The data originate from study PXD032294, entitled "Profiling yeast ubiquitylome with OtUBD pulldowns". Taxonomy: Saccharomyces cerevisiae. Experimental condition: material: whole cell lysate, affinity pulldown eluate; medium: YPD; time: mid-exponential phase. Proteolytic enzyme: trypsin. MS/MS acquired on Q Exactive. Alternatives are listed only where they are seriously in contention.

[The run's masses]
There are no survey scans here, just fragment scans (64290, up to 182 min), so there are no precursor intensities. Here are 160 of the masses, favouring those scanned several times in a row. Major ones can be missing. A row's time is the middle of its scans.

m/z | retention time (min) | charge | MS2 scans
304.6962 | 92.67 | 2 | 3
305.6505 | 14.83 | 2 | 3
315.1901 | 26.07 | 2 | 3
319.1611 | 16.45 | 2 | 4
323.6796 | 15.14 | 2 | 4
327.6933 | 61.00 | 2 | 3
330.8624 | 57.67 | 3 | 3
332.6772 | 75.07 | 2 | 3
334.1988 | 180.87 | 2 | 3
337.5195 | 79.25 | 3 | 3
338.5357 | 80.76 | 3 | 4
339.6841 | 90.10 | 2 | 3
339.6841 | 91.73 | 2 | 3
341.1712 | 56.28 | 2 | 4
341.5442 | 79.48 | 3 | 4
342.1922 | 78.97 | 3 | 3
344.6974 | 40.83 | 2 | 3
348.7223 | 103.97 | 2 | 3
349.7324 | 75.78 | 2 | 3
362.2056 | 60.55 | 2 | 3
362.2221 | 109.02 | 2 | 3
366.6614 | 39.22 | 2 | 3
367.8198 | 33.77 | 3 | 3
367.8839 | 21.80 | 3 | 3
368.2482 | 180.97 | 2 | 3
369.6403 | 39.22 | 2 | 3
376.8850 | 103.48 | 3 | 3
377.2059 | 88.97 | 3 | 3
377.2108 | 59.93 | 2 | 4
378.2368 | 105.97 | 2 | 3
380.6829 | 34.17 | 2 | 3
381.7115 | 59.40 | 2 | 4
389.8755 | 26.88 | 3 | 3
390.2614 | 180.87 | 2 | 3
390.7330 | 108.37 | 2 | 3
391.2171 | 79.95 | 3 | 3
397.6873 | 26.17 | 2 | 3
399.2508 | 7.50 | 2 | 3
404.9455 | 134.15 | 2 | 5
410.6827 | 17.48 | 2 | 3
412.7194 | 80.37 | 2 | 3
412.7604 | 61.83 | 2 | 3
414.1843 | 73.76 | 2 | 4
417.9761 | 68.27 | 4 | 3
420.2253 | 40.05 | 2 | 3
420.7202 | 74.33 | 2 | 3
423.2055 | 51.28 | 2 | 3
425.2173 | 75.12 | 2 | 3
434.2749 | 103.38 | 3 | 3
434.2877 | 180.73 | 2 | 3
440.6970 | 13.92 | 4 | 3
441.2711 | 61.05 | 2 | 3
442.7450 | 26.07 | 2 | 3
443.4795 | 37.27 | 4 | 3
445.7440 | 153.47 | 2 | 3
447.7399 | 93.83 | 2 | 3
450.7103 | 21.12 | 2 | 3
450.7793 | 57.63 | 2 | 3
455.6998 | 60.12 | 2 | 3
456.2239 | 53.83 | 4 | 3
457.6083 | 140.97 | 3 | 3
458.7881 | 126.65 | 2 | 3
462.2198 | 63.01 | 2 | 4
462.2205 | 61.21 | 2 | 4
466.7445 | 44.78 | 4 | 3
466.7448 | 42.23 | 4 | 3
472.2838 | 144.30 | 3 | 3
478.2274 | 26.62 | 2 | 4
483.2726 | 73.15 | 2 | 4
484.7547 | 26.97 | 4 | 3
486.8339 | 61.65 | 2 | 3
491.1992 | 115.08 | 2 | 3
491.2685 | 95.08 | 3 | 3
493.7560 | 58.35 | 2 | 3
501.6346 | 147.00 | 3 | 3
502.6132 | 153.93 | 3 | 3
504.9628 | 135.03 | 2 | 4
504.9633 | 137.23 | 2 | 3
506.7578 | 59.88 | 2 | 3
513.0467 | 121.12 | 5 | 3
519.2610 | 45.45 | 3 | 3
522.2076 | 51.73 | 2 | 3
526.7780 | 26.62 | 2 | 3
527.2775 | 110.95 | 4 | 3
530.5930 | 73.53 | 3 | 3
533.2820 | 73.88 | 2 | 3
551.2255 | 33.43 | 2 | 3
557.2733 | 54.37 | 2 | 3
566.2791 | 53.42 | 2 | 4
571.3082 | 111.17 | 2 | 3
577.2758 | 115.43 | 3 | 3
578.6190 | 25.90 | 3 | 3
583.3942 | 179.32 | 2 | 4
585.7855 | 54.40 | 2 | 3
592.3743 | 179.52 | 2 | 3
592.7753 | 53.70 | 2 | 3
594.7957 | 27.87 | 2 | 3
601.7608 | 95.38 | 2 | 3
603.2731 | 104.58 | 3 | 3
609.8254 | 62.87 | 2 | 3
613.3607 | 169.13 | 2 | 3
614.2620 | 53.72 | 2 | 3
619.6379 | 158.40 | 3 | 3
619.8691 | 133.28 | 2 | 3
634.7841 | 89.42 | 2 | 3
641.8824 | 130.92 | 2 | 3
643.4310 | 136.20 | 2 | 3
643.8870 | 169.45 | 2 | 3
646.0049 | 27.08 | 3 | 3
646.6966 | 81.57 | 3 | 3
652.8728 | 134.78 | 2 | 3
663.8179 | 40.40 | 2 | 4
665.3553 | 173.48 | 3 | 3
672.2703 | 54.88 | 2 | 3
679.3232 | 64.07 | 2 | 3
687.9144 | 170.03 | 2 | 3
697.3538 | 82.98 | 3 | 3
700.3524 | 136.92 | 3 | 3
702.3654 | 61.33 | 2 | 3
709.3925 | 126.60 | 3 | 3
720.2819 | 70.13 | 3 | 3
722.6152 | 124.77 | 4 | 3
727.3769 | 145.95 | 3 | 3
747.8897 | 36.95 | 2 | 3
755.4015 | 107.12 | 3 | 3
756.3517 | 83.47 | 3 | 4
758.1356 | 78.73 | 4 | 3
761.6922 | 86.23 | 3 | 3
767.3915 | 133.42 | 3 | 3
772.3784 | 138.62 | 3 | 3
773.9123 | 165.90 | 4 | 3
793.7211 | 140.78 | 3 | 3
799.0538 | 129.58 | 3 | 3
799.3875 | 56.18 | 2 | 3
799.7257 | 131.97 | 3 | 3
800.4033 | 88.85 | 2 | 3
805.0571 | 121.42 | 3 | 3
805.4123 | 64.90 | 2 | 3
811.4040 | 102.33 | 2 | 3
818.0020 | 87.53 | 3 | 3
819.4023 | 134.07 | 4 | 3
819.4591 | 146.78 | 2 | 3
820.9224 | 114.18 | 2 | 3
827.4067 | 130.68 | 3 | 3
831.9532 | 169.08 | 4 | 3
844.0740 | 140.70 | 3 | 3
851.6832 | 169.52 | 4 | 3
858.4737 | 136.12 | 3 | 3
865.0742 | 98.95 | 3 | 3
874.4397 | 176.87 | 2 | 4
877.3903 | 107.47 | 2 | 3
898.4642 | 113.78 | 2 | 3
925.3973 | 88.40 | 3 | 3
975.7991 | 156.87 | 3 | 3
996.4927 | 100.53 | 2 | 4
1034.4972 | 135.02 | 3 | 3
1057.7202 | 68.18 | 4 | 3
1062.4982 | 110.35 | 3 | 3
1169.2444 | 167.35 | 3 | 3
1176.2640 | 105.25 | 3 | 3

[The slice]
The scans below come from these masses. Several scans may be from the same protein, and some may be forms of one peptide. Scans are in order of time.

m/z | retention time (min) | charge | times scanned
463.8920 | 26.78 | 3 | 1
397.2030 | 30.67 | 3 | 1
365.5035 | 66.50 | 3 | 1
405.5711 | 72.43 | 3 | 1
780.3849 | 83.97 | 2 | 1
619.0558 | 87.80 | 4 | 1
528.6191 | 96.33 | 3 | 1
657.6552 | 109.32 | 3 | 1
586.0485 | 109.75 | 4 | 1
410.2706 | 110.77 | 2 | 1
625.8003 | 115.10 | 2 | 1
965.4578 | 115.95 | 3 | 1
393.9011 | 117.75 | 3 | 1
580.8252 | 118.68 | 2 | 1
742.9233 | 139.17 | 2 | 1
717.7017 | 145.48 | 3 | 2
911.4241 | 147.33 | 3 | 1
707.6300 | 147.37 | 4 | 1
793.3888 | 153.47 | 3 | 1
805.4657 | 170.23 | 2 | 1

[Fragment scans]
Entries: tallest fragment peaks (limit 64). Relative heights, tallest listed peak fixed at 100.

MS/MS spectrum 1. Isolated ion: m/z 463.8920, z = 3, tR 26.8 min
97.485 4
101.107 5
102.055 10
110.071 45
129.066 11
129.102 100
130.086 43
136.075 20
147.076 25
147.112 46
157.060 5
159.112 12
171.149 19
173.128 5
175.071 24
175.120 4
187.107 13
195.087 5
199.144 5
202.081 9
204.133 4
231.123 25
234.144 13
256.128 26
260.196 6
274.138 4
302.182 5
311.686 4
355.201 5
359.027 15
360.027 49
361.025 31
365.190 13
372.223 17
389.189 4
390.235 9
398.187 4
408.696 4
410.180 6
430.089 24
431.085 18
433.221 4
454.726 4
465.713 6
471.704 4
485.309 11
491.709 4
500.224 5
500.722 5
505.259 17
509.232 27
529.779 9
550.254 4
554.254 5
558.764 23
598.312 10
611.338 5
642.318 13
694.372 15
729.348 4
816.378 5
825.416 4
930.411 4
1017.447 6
Matches:
1. SSVVSNSSHN[Deamidated]GVSK - secure
Explained peaks: [(101.107, "imm(K)"), (110.071, "imm(H)"), (129.102, "y1-18"), (130.086, "y1-17"), (147.076, "a2"), (147.112, "y1"), (157.060, "b2-18"), (171.149, "int VV-28"), (175.071, "b2"), (187.107, "y4-17(2+)"), (199.144, "int VV"), (202.081, "int SN"), (234.144, "y2"), (256.128, "b3-18"), (274.138, "b3"), (355.201, "b4-18"), (372.223, "y4-18"), (390.235, "y4"), (408.696, "y8(2+)"), (465.713, "y9(2+)"), (491.709, "b10-18(2+)"), (500.224, "y10-18(2+)"), (500.722, "b10(2+)"), (505.259, "y5"), (509.232, "y10(2+)"), (550.254, "y11-17(2+)"), (558.764, "y11(2+)"), (642.318, "y6"), (729.348, "y7"), (816.378, "y8"), (930.411, "y9"), (1017.447, "y10")]

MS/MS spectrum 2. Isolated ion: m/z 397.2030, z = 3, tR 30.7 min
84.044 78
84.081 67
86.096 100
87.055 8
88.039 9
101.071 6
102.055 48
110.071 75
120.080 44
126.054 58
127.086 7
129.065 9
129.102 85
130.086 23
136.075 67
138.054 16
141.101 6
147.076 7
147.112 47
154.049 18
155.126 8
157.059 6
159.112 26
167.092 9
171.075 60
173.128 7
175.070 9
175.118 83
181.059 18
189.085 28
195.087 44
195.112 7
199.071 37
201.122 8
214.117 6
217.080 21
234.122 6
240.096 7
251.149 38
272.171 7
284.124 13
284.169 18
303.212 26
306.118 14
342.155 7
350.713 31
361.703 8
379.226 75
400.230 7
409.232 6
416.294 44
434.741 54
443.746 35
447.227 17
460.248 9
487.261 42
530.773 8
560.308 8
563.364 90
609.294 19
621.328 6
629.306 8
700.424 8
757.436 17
Matches:
1. ESSEGHFIKR - secure
Explained peaks: [(84.044, "imm(E-18)"), (84.081, "imm(K-17)"), (86.096, "imm(L/I)"), (102.055, "a1"), (110.071, "imm(H)"), (120.080, "imm(F)"), (147.076, "int SS-28"), (157.059, "int SS-18"), (167.092, "int GH-28"), (175.070, "int SS"), (175.118, "y1"), (189.085, "a2"), (195.087, "int GH"), (199.071, "b2-18"), (217.080, "b2"), (303.212, "y2"), (342.155, "int GHF"), (350.713, "y5(2+)"), (379.226, "y6(2+)"), (416.294, "y3"), (434.741, "y7-18(2+)"), (443.746, "y7(2+)"), (487.261, "y8(2+)"), (530.773, "y9(2+)"), (563.364, "y4"), (700.424, "y5"), (757.436, "y6")]

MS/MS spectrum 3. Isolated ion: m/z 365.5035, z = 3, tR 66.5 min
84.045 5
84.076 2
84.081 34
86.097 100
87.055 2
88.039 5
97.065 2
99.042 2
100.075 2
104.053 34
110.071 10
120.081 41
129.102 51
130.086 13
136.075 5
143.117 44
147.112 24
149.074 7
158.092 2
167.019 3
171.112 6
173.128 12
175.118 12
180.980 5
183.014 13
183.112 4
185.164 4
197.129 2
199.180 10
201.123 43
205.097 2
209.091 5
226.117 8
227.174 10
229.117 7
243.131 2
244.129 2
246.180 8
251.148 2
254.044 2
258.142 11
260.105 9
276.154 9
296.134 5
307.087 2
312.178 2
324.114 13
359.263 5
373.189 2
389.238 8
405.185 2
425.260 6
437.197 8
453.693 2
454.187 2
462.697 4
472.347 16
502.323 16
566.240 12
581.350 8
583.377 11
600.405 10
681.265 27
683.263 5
Matches:
1. GLDKDELC[Methylthio]R - secure
Explained peaks: [(84.045, "imm(E-18)"), (84.081, "imm(K-17)"), (86.097, "imm(L/I)"), (88.039, "imm(D)"), (143.117, "a2"), (158.092, "y1-17"), (171.112, "b2"), (175.118, "y1"), (258.142, "a3"), (307.087, "y2-17"), (324.114, "y2"), (405.185, "y6(2+)"), (437.197, "y3"), (453.693, "y7-18(2+)"), (454.187, "y7-17(2+)"), (462.697, "y7(2+)"), (566.240, "y4"), (681.265, "y5")]

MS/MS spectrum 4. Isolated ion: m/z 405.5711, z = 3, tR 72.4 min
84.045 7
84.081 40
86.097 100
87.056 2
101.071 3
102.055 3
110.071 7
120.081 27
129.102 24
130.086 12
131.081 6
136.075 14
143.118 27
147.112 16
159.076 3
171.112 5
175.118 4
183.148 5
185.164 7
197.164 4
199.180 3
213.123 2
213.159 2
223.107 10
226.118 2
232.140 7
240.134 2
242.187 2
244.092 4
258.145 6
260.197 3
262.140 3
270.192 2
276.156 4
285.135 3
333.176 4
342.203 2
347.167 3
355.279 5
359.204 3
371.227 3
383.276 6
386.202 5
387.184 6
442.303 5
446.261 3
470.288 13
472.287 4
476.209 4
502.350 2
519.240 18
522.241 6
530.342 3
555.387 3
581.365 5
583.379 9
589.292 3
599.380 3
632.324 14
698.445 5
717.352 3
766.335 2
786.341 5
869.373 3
Matches:
1. KLEVLLDQEK - secure
Explained peaks: [(84.045, "imm(E-18)"), (84.081, "imm(K-17)"), (86.097, "imm(L/I)"), (101.071, "imm(Q)"), (102.055, "imm(E)"), (129.102, "y1-18"), (130.086, "y1-17"), (147.112, "y1"), (242.187, "b2"), (258.145, "y2-18"), (276.156, "y2"), (342.203, "int LEV"), (371.227, "b3"), (386.202, "y3-18"), (387.184, "y3-17"), (519.240, "y4"), (555.387, "a5"), (583.379, "b5"), (632.324, "y5")]

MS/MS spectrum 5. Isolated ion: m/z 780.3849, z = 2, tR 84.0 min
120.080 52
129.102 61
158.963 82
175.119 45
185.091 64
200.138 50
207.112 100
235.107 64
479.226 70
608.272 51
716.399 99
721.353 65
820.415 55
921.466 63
Matches:
1. SFTTTTTVLENM[Oxidation]AK - probable
Explained peaks: [(120.080, "imm(F)"), (129.102, "y1-18"), (200.138, "y2-18"), (207.112, "a2"), (235.107, "b2"), (479.226, "y4"), (608.272, "y5"), (721.353, "y6"), (820.415, "y7"), (921.466, "y8")]

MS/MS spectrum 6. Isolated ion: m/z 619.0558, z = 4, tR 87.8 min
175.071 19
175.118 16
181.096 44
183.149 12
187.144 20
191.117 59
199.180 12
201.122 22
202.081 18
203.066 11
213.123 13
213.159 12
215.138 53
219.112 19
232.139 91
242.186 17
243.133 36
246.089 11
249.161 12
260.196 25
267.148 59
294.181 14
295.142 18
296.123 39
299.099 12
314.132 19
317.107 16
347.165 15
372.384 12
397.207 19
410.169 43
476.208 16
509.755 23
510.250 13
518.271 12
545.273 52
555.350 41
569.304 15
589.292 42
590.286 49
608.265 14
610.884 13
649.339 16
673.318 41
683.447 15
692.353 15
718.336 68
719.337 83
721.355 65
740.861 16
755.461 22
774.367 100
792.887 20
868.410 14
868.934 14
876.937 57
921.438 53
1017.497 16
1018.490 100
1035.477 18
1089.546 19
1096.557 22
Matches:
1. FFDPTLPASNSSIANENHQQKK - probable
Explained peaks: [(267.148, "a2"), (295.142, "b2"), (410.169, "b3"), (608.265, "b5"), (692.353, "y12(2+)"), (721.355, "b6"), (740.861, "y13-17(2+)"), (792.887, "y14(2+)"), (868.410, "y16-17(2+)"), (876.937, "y16(2+)"), (1096.557, "y9")]

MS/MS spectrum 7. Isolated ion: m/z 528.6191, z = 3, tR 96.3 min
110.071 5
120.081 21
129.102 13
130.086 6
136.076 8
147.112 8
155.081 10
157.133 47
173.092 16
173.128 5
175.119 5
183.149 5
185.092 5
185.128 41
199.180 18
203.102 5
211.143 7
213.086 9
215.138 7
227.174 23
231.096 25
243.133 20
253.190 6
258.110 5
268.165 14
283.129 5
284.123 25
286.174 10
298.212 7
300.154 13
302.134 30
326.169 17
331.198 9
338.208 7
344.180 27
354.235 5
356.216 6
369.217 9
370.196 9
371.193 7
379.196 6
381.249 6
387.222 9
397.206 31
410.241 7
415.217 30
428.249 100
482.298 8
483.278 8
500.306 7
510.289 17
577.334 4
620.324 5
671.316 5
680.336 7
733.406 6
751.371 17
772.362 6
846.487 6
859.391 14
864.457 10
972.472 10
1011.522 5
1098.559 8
Matches:
1. LALSTSFIAHDPPSK - secure
Explained peaks: [(110.071, "imm(H)"), (120.081, "imm(F)"), (129.102, "y1-18"), (130.086, "y1-17"), (147.112, "y1"), (157.133, "a2"), (185.128, "b2"), (298.212, "b3"), (331.198, "y3"), (410.241, "y4-18"), (428.249, "y4"), (680.336, "y6"), (751.371, "y7"), (864.457, "y8"), (1011.522, "y9"), (1098.559, "y10")]

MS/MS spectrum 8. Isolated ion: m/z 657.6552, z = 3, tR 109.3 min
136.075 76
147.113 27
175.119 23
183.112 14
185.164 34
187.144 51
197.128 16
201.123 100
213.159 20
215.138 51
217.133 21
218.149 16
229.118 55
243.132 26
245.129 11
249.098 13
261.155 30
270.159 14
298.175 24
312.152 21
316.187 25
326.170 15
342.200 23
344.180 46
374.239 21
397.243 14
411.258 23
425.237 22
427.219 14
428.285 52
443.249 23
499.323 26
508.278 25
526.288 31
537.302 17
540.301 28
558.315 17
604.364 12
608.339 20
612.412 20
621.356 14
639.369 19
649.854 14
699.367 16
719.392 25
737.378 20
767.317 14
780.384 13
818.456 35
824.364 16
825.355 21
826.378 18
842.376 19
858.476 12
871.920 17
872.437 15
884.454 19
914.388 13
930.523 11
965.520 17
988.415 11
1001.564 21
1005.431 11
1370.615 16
Matches:
1. VEPFKNDQEFEAYLNK - secure
Explained peaks: [(136.075, "imm(Y)"), (147.113, "y1"), (201.123, "a2"), (229.118, "b2"), (261.155, "y2"), (298.175, "a3"), (326.170, "b3"), (374.239, "y3"), (537.302, "y4"), (608.339, "y5"), (737.378, "y6"), (871.920, "y14(2+)"), (884.454, "y7"), (1370.615, "y11")]

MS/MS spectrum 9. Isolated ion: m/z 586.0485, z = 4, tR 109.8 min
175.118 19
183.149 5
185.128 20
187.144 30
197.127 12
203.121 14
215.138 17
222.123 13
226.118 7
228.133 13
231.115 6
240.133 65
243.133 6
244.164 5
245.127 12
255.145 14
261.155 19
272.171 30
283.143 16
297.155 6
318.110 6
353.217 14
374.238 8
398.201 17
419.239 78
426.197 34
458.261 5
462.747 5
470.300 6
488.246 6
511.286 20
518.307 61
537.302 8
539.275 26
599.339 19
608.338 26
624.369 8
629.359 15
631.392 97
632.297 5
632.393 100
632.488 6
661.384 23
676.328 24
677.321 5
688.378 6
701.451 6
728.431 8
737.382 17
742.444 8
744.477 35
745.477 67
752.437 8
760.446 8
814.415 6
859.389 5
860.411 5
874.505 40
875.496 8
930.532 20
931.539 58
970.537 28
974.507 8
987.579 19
Against scan 8, the neutral mass is about 370.22 Da heavier. The peaks in common include that scan's y2, y3, y4, y5 and y6. Moved by the same mass: scan 8's b2 to 599.339 (b5 here).
Matches:
1. LEKVEPFKNDQEFEAYLNK - probable
Explained peaks: [(215.138, "a2"), (243.133, "b2"), (261.155, "y2"), (353.217, "b3-18"), (374.238, "y3"), (470.300, "b4"), (537.302, "y4"), (599.339, "b5"), (608.338, "y5"), (737.382, "y6")]

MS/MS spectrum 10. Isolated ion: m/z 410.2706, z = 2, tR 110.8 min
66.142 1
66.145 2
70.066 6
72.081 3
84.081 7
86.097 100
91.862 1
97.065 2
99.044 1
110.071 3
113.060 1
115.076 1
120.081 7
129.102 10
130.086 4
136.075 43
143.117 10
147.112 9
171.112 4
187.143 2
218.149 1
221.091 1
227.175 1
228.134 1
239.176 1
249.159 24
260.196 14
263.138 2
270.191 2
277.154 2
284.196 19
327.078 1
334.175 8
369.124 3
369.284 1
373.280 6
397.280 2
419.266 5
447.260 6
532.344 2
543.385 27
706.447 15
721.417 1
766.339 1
Matches:
1. LYGLLLK - probable
Explained peaks: [(84.081, "imm(K-17)"), (86.097, "imm(L/I)"), (129.102, "y1-18"), (130.086, "y1-17"), (136.075, "imm(Y)"), (143.117, "int GL-28"), (147.112, "y1"), (171.112, "int GL"), (221.091, "int YG"), (227.175, "int LL"), (249.159, "a2"), (260.196, "y2"), (277.154, "b2"), (284.196, "int GLL"), (334.175, "b3"), (373.280, "y3"), (397.280, "int GLLL"), (419.266, "a4"), (447.260, "b4"), (543.385, "y5"), (706.447, "y6")]

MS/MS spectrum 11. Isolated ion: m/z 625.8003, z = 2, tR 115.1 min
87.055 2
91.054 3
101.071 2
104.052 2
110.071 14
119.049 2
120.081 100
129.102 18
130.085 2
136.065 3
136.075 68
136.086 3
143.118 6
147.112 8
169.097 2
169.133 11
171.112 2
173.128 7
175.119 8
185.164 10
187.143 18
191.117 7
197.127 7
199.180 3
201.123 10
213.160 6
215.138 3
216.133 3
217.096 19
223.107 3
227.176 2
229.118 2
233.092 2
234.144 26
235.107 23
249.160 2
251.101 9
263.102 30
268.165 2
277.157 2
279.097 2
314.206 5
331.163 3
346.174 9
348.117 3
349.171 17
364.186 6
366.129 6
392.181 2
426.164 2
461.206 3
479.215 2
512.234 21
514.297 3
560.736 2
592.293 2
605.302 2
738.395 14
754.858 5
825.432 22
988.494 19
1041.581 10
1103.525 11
Matches:
1. FDYSLLYDSK - secure
Explained peaks: [(120.081, "imm(F)"), (129.102, "y1-18"), (130.085, "y1-17"), (136.075, "imm(Y)"), (147.112, "y1"), (173.128, "int SL-28"), (199.180, "int LL-28"), (201.123, "int SL"), (216.133, "y2-18"), (223.107, "int YS-28"), (227.176, "int LL"), (233.092, "int YS-18"), (234.144, "y2"), (235.107, "a2"), (251.101, "int YS"), (263.102, "b2"), (279.097, "int DY"), (314.206, "int SLL"), (331.163, "y3-18"), (346.174, "int YSL-18"), (348.117, "int DYS-18"), (349.171, "y3"), (364.186, "int YSL"), (366.129, "int DYS"), (392.181, "int LYD"), (426.164, "b3"), (479.215, "int DYSL"), (512.234, "y4"), (738.395, "y6"), (825.432, "y7"), (988.494, "y8"), (1103.525, "y9")]

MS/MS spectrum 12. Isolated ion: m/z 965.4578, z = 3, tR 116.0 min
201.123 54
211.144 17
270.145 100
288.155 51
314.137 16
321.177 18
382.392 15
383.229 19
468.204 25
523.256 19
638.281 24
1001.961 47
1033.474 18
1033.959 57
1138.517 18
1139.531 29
Matches:
1. SLSISEPIPIASNSHTM[Oxidation]GSLTDDAMSSK as its M+2 isotope - favoured
2. SLSISEPIPIASN[Deamidated]SHTM[Oxidation]GSLTDDAMSSK as its M+1 isotope - outside chance
Either deamidation, or the instrument picked a heavier isotope.
Explained peaks for the first candidate: [(201.123, "b2"), (211.144, "int PI"), (270.145, "b3-18"), (288.155, "b3"), (314.137, "int SEP"), (321.177, "y3"), (383.229, "b4-18"), (523.256, "y5"), (638.281, "y6")]

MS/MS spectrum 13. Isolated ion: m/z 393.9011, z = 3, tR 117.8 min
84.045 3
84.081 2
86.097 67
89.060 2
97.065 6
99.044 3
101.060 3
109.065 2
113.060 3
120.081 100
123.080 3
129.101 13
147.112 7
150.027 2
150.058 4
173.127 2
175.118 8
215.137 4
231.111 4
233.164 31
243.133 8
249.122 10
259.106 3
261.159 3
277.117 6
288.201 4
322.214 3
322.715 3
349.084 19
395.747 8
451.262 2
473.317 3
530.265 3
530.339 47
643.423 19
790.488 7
Matches:
1. FLEFIGGLKR - secure
Explained peaks: [(84.045, "imm(E-18)"), (84.081, "imm(K-17)"), (86.097, "imm(L/I)"), (120.081, "imm(F)"), (175.118, "y1"), (215.137, "int LE-28"), (233.164, "a2"), (243.133, "int LE"), (249.122, "int EF-28"), (259.106, "int EF-18"), (261.159, "b2"), (277.117, "int EF"), (322.214, "y6(2+)"), (395.747, "y7(2+)"), (451.262, "y8-18(2+)"), (473.317, "y4"), (530.339, "y5"), (643.423, "y6"), (790.488, "y7")]

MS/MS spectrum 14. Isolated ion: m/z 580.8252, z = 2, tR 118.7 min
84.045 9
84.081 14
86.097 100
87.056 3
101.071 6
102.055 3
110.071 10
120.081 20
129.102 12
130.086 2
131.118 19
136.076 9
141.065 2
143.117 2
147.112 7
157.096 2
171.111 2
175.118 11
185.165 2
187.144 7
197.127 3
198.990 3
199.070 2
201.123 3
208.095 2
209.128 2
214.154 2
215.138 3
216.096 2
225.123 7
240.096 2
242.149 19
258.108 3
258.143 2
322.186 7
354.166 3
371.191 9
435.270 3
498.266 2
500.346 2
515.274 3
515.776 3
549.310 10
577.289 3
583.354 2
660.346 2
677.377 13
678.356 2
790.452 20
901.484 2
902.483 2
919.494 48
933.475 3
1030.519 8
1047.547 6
Matches:
1. IQELQNLFR - secure
Explained peaks: [(84.045, "imm(E-18)"), (86.097, "imm(L/I)"), (87.056, "imm(N)"), (101.071, "imm(Q)"), (102.055, "imm(E)"), (120.081, "imm(F)"), (175.118, "y1"), (214.154, "a2"), (225.123, "b2-17"), (240.096, "int QE-18"), (242.149, "b2"), (258.108, "int QE"), (322.186, "y2"), (354.166, "b3-17"), (371.191, "b3"), (435.270, "y3"), (515.274, "y8-18(2+)"), (515.776, "y8-18(2+) iso1"), (549.310, "y4"), (660.346, "y5-17"), (677.377, "y5"), (790.452, "y6"), (901.484, "y7-18"), (902.483, "y7-18 iso1"), (919.494, "y7"), (1030.519, "y8-17"), (1047.547, "y8")]

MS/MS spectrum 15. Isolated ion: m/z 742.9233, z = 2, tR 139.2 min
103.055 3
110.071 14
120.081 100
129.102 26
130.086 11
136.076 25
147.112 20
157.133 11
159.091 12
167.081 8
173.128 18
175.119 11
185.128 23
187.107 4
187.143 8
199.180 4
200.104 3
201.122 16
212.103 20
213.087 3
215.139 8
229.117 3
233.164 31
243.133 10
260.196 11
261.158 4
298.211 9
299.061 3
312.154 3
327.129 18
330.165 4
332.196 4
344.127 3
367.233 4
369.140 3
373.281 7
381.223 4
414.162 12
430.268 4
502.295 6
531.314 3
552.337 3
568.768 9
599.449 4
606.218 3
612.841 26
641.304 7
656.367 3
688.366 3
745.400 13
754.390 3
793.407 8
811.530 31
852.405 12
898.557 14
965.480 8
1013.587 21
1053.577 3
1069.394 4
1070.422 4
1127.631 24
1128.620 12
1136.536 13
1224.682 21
Matches:
1. FIPNDSPDLLILK - secure
Explained peaks: [(120.081, "imm(F)"), (129.102, "y1-18"), (130.086, "y1-17"), (147.112, "y1"), (201.122, "int DL-28"), (212.103, "int PN"), (213.087, "int PD"), (229.117, "int DL"), (233.164, "a2"), (260.196, "y2"), (261.158, "b2"), (327.129, "int PND"), (373.281, "y3"), (414.162, "int PNDS"), (552.337, "int PDLLI"), (599.449, "y5"), (612.841, "y11(2+)"), (811.530, "y7"), (898.557, "y8"), (1013.587, "y9"), (1127.631, "y10"), (1224.682, "y11")]

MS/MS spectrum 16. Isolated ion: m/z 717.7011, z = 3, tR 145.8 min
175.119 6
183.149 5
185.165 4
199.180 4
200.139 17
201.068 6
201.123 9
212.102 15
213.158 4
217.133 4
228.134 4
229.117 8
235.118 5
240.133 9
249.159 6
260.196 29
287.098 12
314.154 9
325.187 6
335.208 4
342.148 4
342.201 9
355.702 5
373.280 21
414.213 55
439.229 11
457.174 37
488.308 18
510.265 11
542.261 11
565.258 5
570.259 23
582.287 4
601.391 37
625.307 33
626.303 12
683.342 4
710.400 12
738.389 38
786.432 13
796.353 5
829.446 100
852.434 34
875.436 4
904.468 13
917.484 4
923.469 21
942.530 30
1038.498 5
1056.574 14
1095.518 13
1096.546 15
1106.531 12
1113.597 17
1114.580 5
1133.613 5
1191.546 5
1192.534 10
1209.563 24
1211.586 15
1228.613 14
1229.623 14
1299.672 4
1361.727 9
Matches: unknown

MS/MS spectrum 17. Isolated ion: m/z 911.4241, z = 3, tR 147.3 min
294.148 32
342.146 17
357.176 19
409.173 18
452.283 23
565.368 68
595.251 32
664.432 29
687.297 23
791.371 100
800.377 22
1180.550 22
Matches:
1. INEDTNLVSSSLYDQNFPVWDM[Oxidation]K as its M+1 isotope - probable
Explained peaks: [(294.148, "y2"), (357.176, "b3"), (409.173, "y3"), (595.251, "y4"), (687.297, "b6"), (791.371, "y6"), (800.377, "b7"), (1180.550, "y9")]

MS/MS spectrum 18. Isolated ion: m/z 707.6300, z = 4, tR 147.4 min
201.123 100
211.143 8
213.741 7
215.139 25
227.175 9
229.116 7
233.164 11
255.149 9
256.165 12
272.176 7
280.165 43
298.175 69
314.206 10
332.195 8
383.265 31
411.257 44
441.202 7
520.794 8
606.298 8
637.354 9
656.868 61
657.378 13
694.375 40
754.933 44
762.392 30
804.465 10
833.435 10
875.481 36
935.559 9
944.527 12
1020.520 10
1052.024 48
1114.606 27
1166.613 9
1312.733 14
Matches:
1. SILPSILPEVDSM[Oxidation]QLHDLKPSYSLK as its M+1 isotope - probable
Explained peaks: [(201.123, "b2"), (280.165, "int LPS-18"), (298.175, "int LPS"), (314.206, "b3"), (383.265, "a4"), (411.257, "b4"), (637.354, "int PSILPE"), (694.375, "y6"), (804.465, "y7-18"), (935.559, "y8"), (1052.024, "y18(2+)")]

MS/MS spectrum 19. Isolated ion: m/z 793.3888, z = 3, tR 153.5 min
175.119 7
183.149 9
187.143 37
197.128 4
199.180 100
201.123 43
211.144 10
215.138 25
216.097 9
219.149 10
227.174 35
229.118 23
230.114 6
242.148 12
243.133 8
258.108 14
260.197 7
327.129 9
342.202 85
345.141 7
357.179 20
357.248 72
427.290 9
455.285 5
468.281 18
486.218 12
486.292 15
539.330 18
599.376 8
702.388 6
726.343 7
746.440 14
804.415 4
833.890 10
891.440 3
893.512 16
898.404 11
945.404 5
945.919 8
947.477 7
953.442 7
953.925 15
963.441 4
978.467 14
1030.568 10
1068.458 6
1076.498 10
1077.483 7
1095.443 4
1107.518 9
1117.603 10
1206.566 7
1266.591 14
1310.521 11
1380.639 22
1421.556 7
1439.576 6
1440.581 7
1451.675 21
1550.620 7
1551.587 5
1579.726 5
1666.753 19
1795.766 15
Matches:
1. IIDIQESQANC[Methylthio]SHFFIEPLK - secure
Explained peaks: [(183.149, "int PL-28"), (199.180, "a2"), (201.123, "int ID-28"), (211.144, "int PL"), (215.138, "int IE-28"), (216.097, "int SQ"), (227.174, "b2"), (229.118, "int ID"), (230.114, "int QE-28"), (242.148, "int IQ"), (243.133, "int IE"), (258.108, "int QE"), (260.197, "y2"), (327.129, "int QES-18"), (342.202, "b3"), (345.141, "int QES"), (357.248, "y3"), (427.290, "a4"), (455.285, "b4"), (468.281, "y4-18"), (486.218, "int DIQE"), (486.292, "y4"), (599.376, "y5"), (726.343, "y12(2+)"), (746.440, "y6"), (833.890, "y14(2+)"), (893.512, "y7"), (898.404, "y15(2+)"), (953.442, "y16-18(2+)"), (953.925, "y16-17(2+)"), (1030.568, "y8"), (1076.498, "y18(2+)"), (1107.518, "b19-18(2+)"), (1117.603, "y9"), (1266.591, "y10"), (1380.639, "y11"), (1451.675, "y12"), (1579.726, "y13"), (1666.753, "y14")]

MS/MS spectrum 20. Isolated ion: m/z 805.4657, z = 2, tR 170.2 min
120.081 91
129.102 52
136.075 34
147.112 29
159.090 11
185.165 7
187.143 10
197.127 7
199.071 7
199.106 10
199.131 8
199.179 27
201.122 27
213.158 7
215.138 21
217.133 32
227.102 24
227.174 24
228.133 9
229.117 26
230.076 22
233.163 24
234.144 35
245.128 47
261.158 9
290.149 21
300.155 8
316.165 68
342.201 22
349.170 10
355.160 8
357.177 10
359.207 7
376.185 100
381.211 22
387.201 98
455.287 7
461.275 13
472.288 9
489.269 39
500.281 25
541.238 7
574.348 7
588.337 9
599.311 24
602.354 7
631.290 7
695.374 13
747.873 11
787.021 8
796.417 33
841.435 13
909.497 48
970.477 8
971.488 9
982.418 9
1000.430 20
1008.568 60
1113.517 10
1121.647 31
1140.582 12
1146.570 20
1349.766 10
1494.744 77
Matches:
1. IFDLLVLTSNIFSK - secure
Explained peaks: [(120.081, "imm(F)"), (129.102, "y1-18"), (147.112, "y1"), (233.163, "a2"), (234.144, "y2"), (261.158, "b2"), (342.201, "int DLL"), (376.185, "b3"), (381.211, "y3"), (461.275, "a4"), (489.269, "b4"), (602.354, "b5"), (695.374, "y6"), (796.417, "y7"), (909.497, "y8"), (1008.568, "y9"), (1121.647, "y10"), (1349.766, "y12")]

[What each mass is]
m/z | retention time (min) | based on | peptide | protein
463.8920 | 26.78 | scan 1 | SSVVSNSSHN[Deamidated]GVSK | BEM2
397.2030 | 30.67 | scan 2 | ESSEGHFIKR | YVH1
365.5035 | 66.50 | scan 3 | GLDKDELC[Methylthio]R | GDH2
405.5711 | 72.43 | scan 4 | KLEVLLDQEK | BEM2
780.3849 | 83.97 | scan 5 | SFTTTTTVLENM[Oxidation]AK | BEM2
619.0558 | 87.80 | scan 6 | FFDPTLPASNSSIANENHQQKK | BEM2
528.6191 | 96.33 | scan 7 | LALSTSFIAHDPPSK | YVH1
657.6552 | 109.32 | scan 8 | VEPFKNDQEFEAYLNK | GDH2
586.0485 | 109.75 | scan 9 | LEKVEPFKNDQEFEAYLNK | GDH2
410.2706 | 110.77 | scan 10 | LYGLLLK | GDH2
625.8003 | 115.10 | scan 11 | FDYSLLYDSK | BEM2
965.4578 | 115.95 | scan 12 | SLSISEPIPIASNSHTM[Oxidation]GSLTDDAMSSK as its M+2 isotope (uncertain) | BEM2
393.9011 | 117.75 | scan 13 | FLEFIGGLKR | GDH2
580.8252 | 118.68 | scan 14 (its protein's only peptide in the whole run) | IQELQNLFR | SYC1 (rests on one peptide)
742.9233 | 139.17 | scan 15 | FIPNDSPDLLILK | GDH2
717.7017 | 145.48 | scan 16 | unlabelled | -
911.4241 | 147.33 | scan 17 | INEDTNLVSSSLYDQNFPVWDM[Oxidation]K as its M+1 isotope | BEM2
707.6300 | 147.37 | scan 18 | SILPSILPEVDSM[Oxidation]QLHDLKPSYSLK as its M+1 isotope | BEM2
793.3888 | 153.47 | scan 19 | IIDIQESQANC[Methylthio]SHFFIEPLK | YVH1
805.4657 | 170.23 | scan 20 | IFDLLVLTSNIFSK | BEM2

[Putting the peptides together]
- Scans 1, 4, 5, 6, 11, 12, 17, 18 and 20: 9 peptides of GTPase-activating protein BEM2/IPL2 (BEM2, P39960). These scans cover residues 344-365, 615-624, 922-949, 1090-1103, 1159-1172, 1198-1220, 1740-1749, 1819-1832 and 1869-1893 of its 2167 residues.
- Scans 2, 7 and 19: 3 peptides of Tyrosine-protein phosphatase YVH1 (YVH1, Q02256). These scans cover residues 239-263 and 270-289 of its 364 residues.
- Scans 3, 8, 9, 10, 13 and 15: 6 peptides of NAD-specific glutamate dehydrogenase (GDH2, P33327). These scans cover residues 259-265, 486-517, 787-795 and 1077-1086 of its 1092 residues.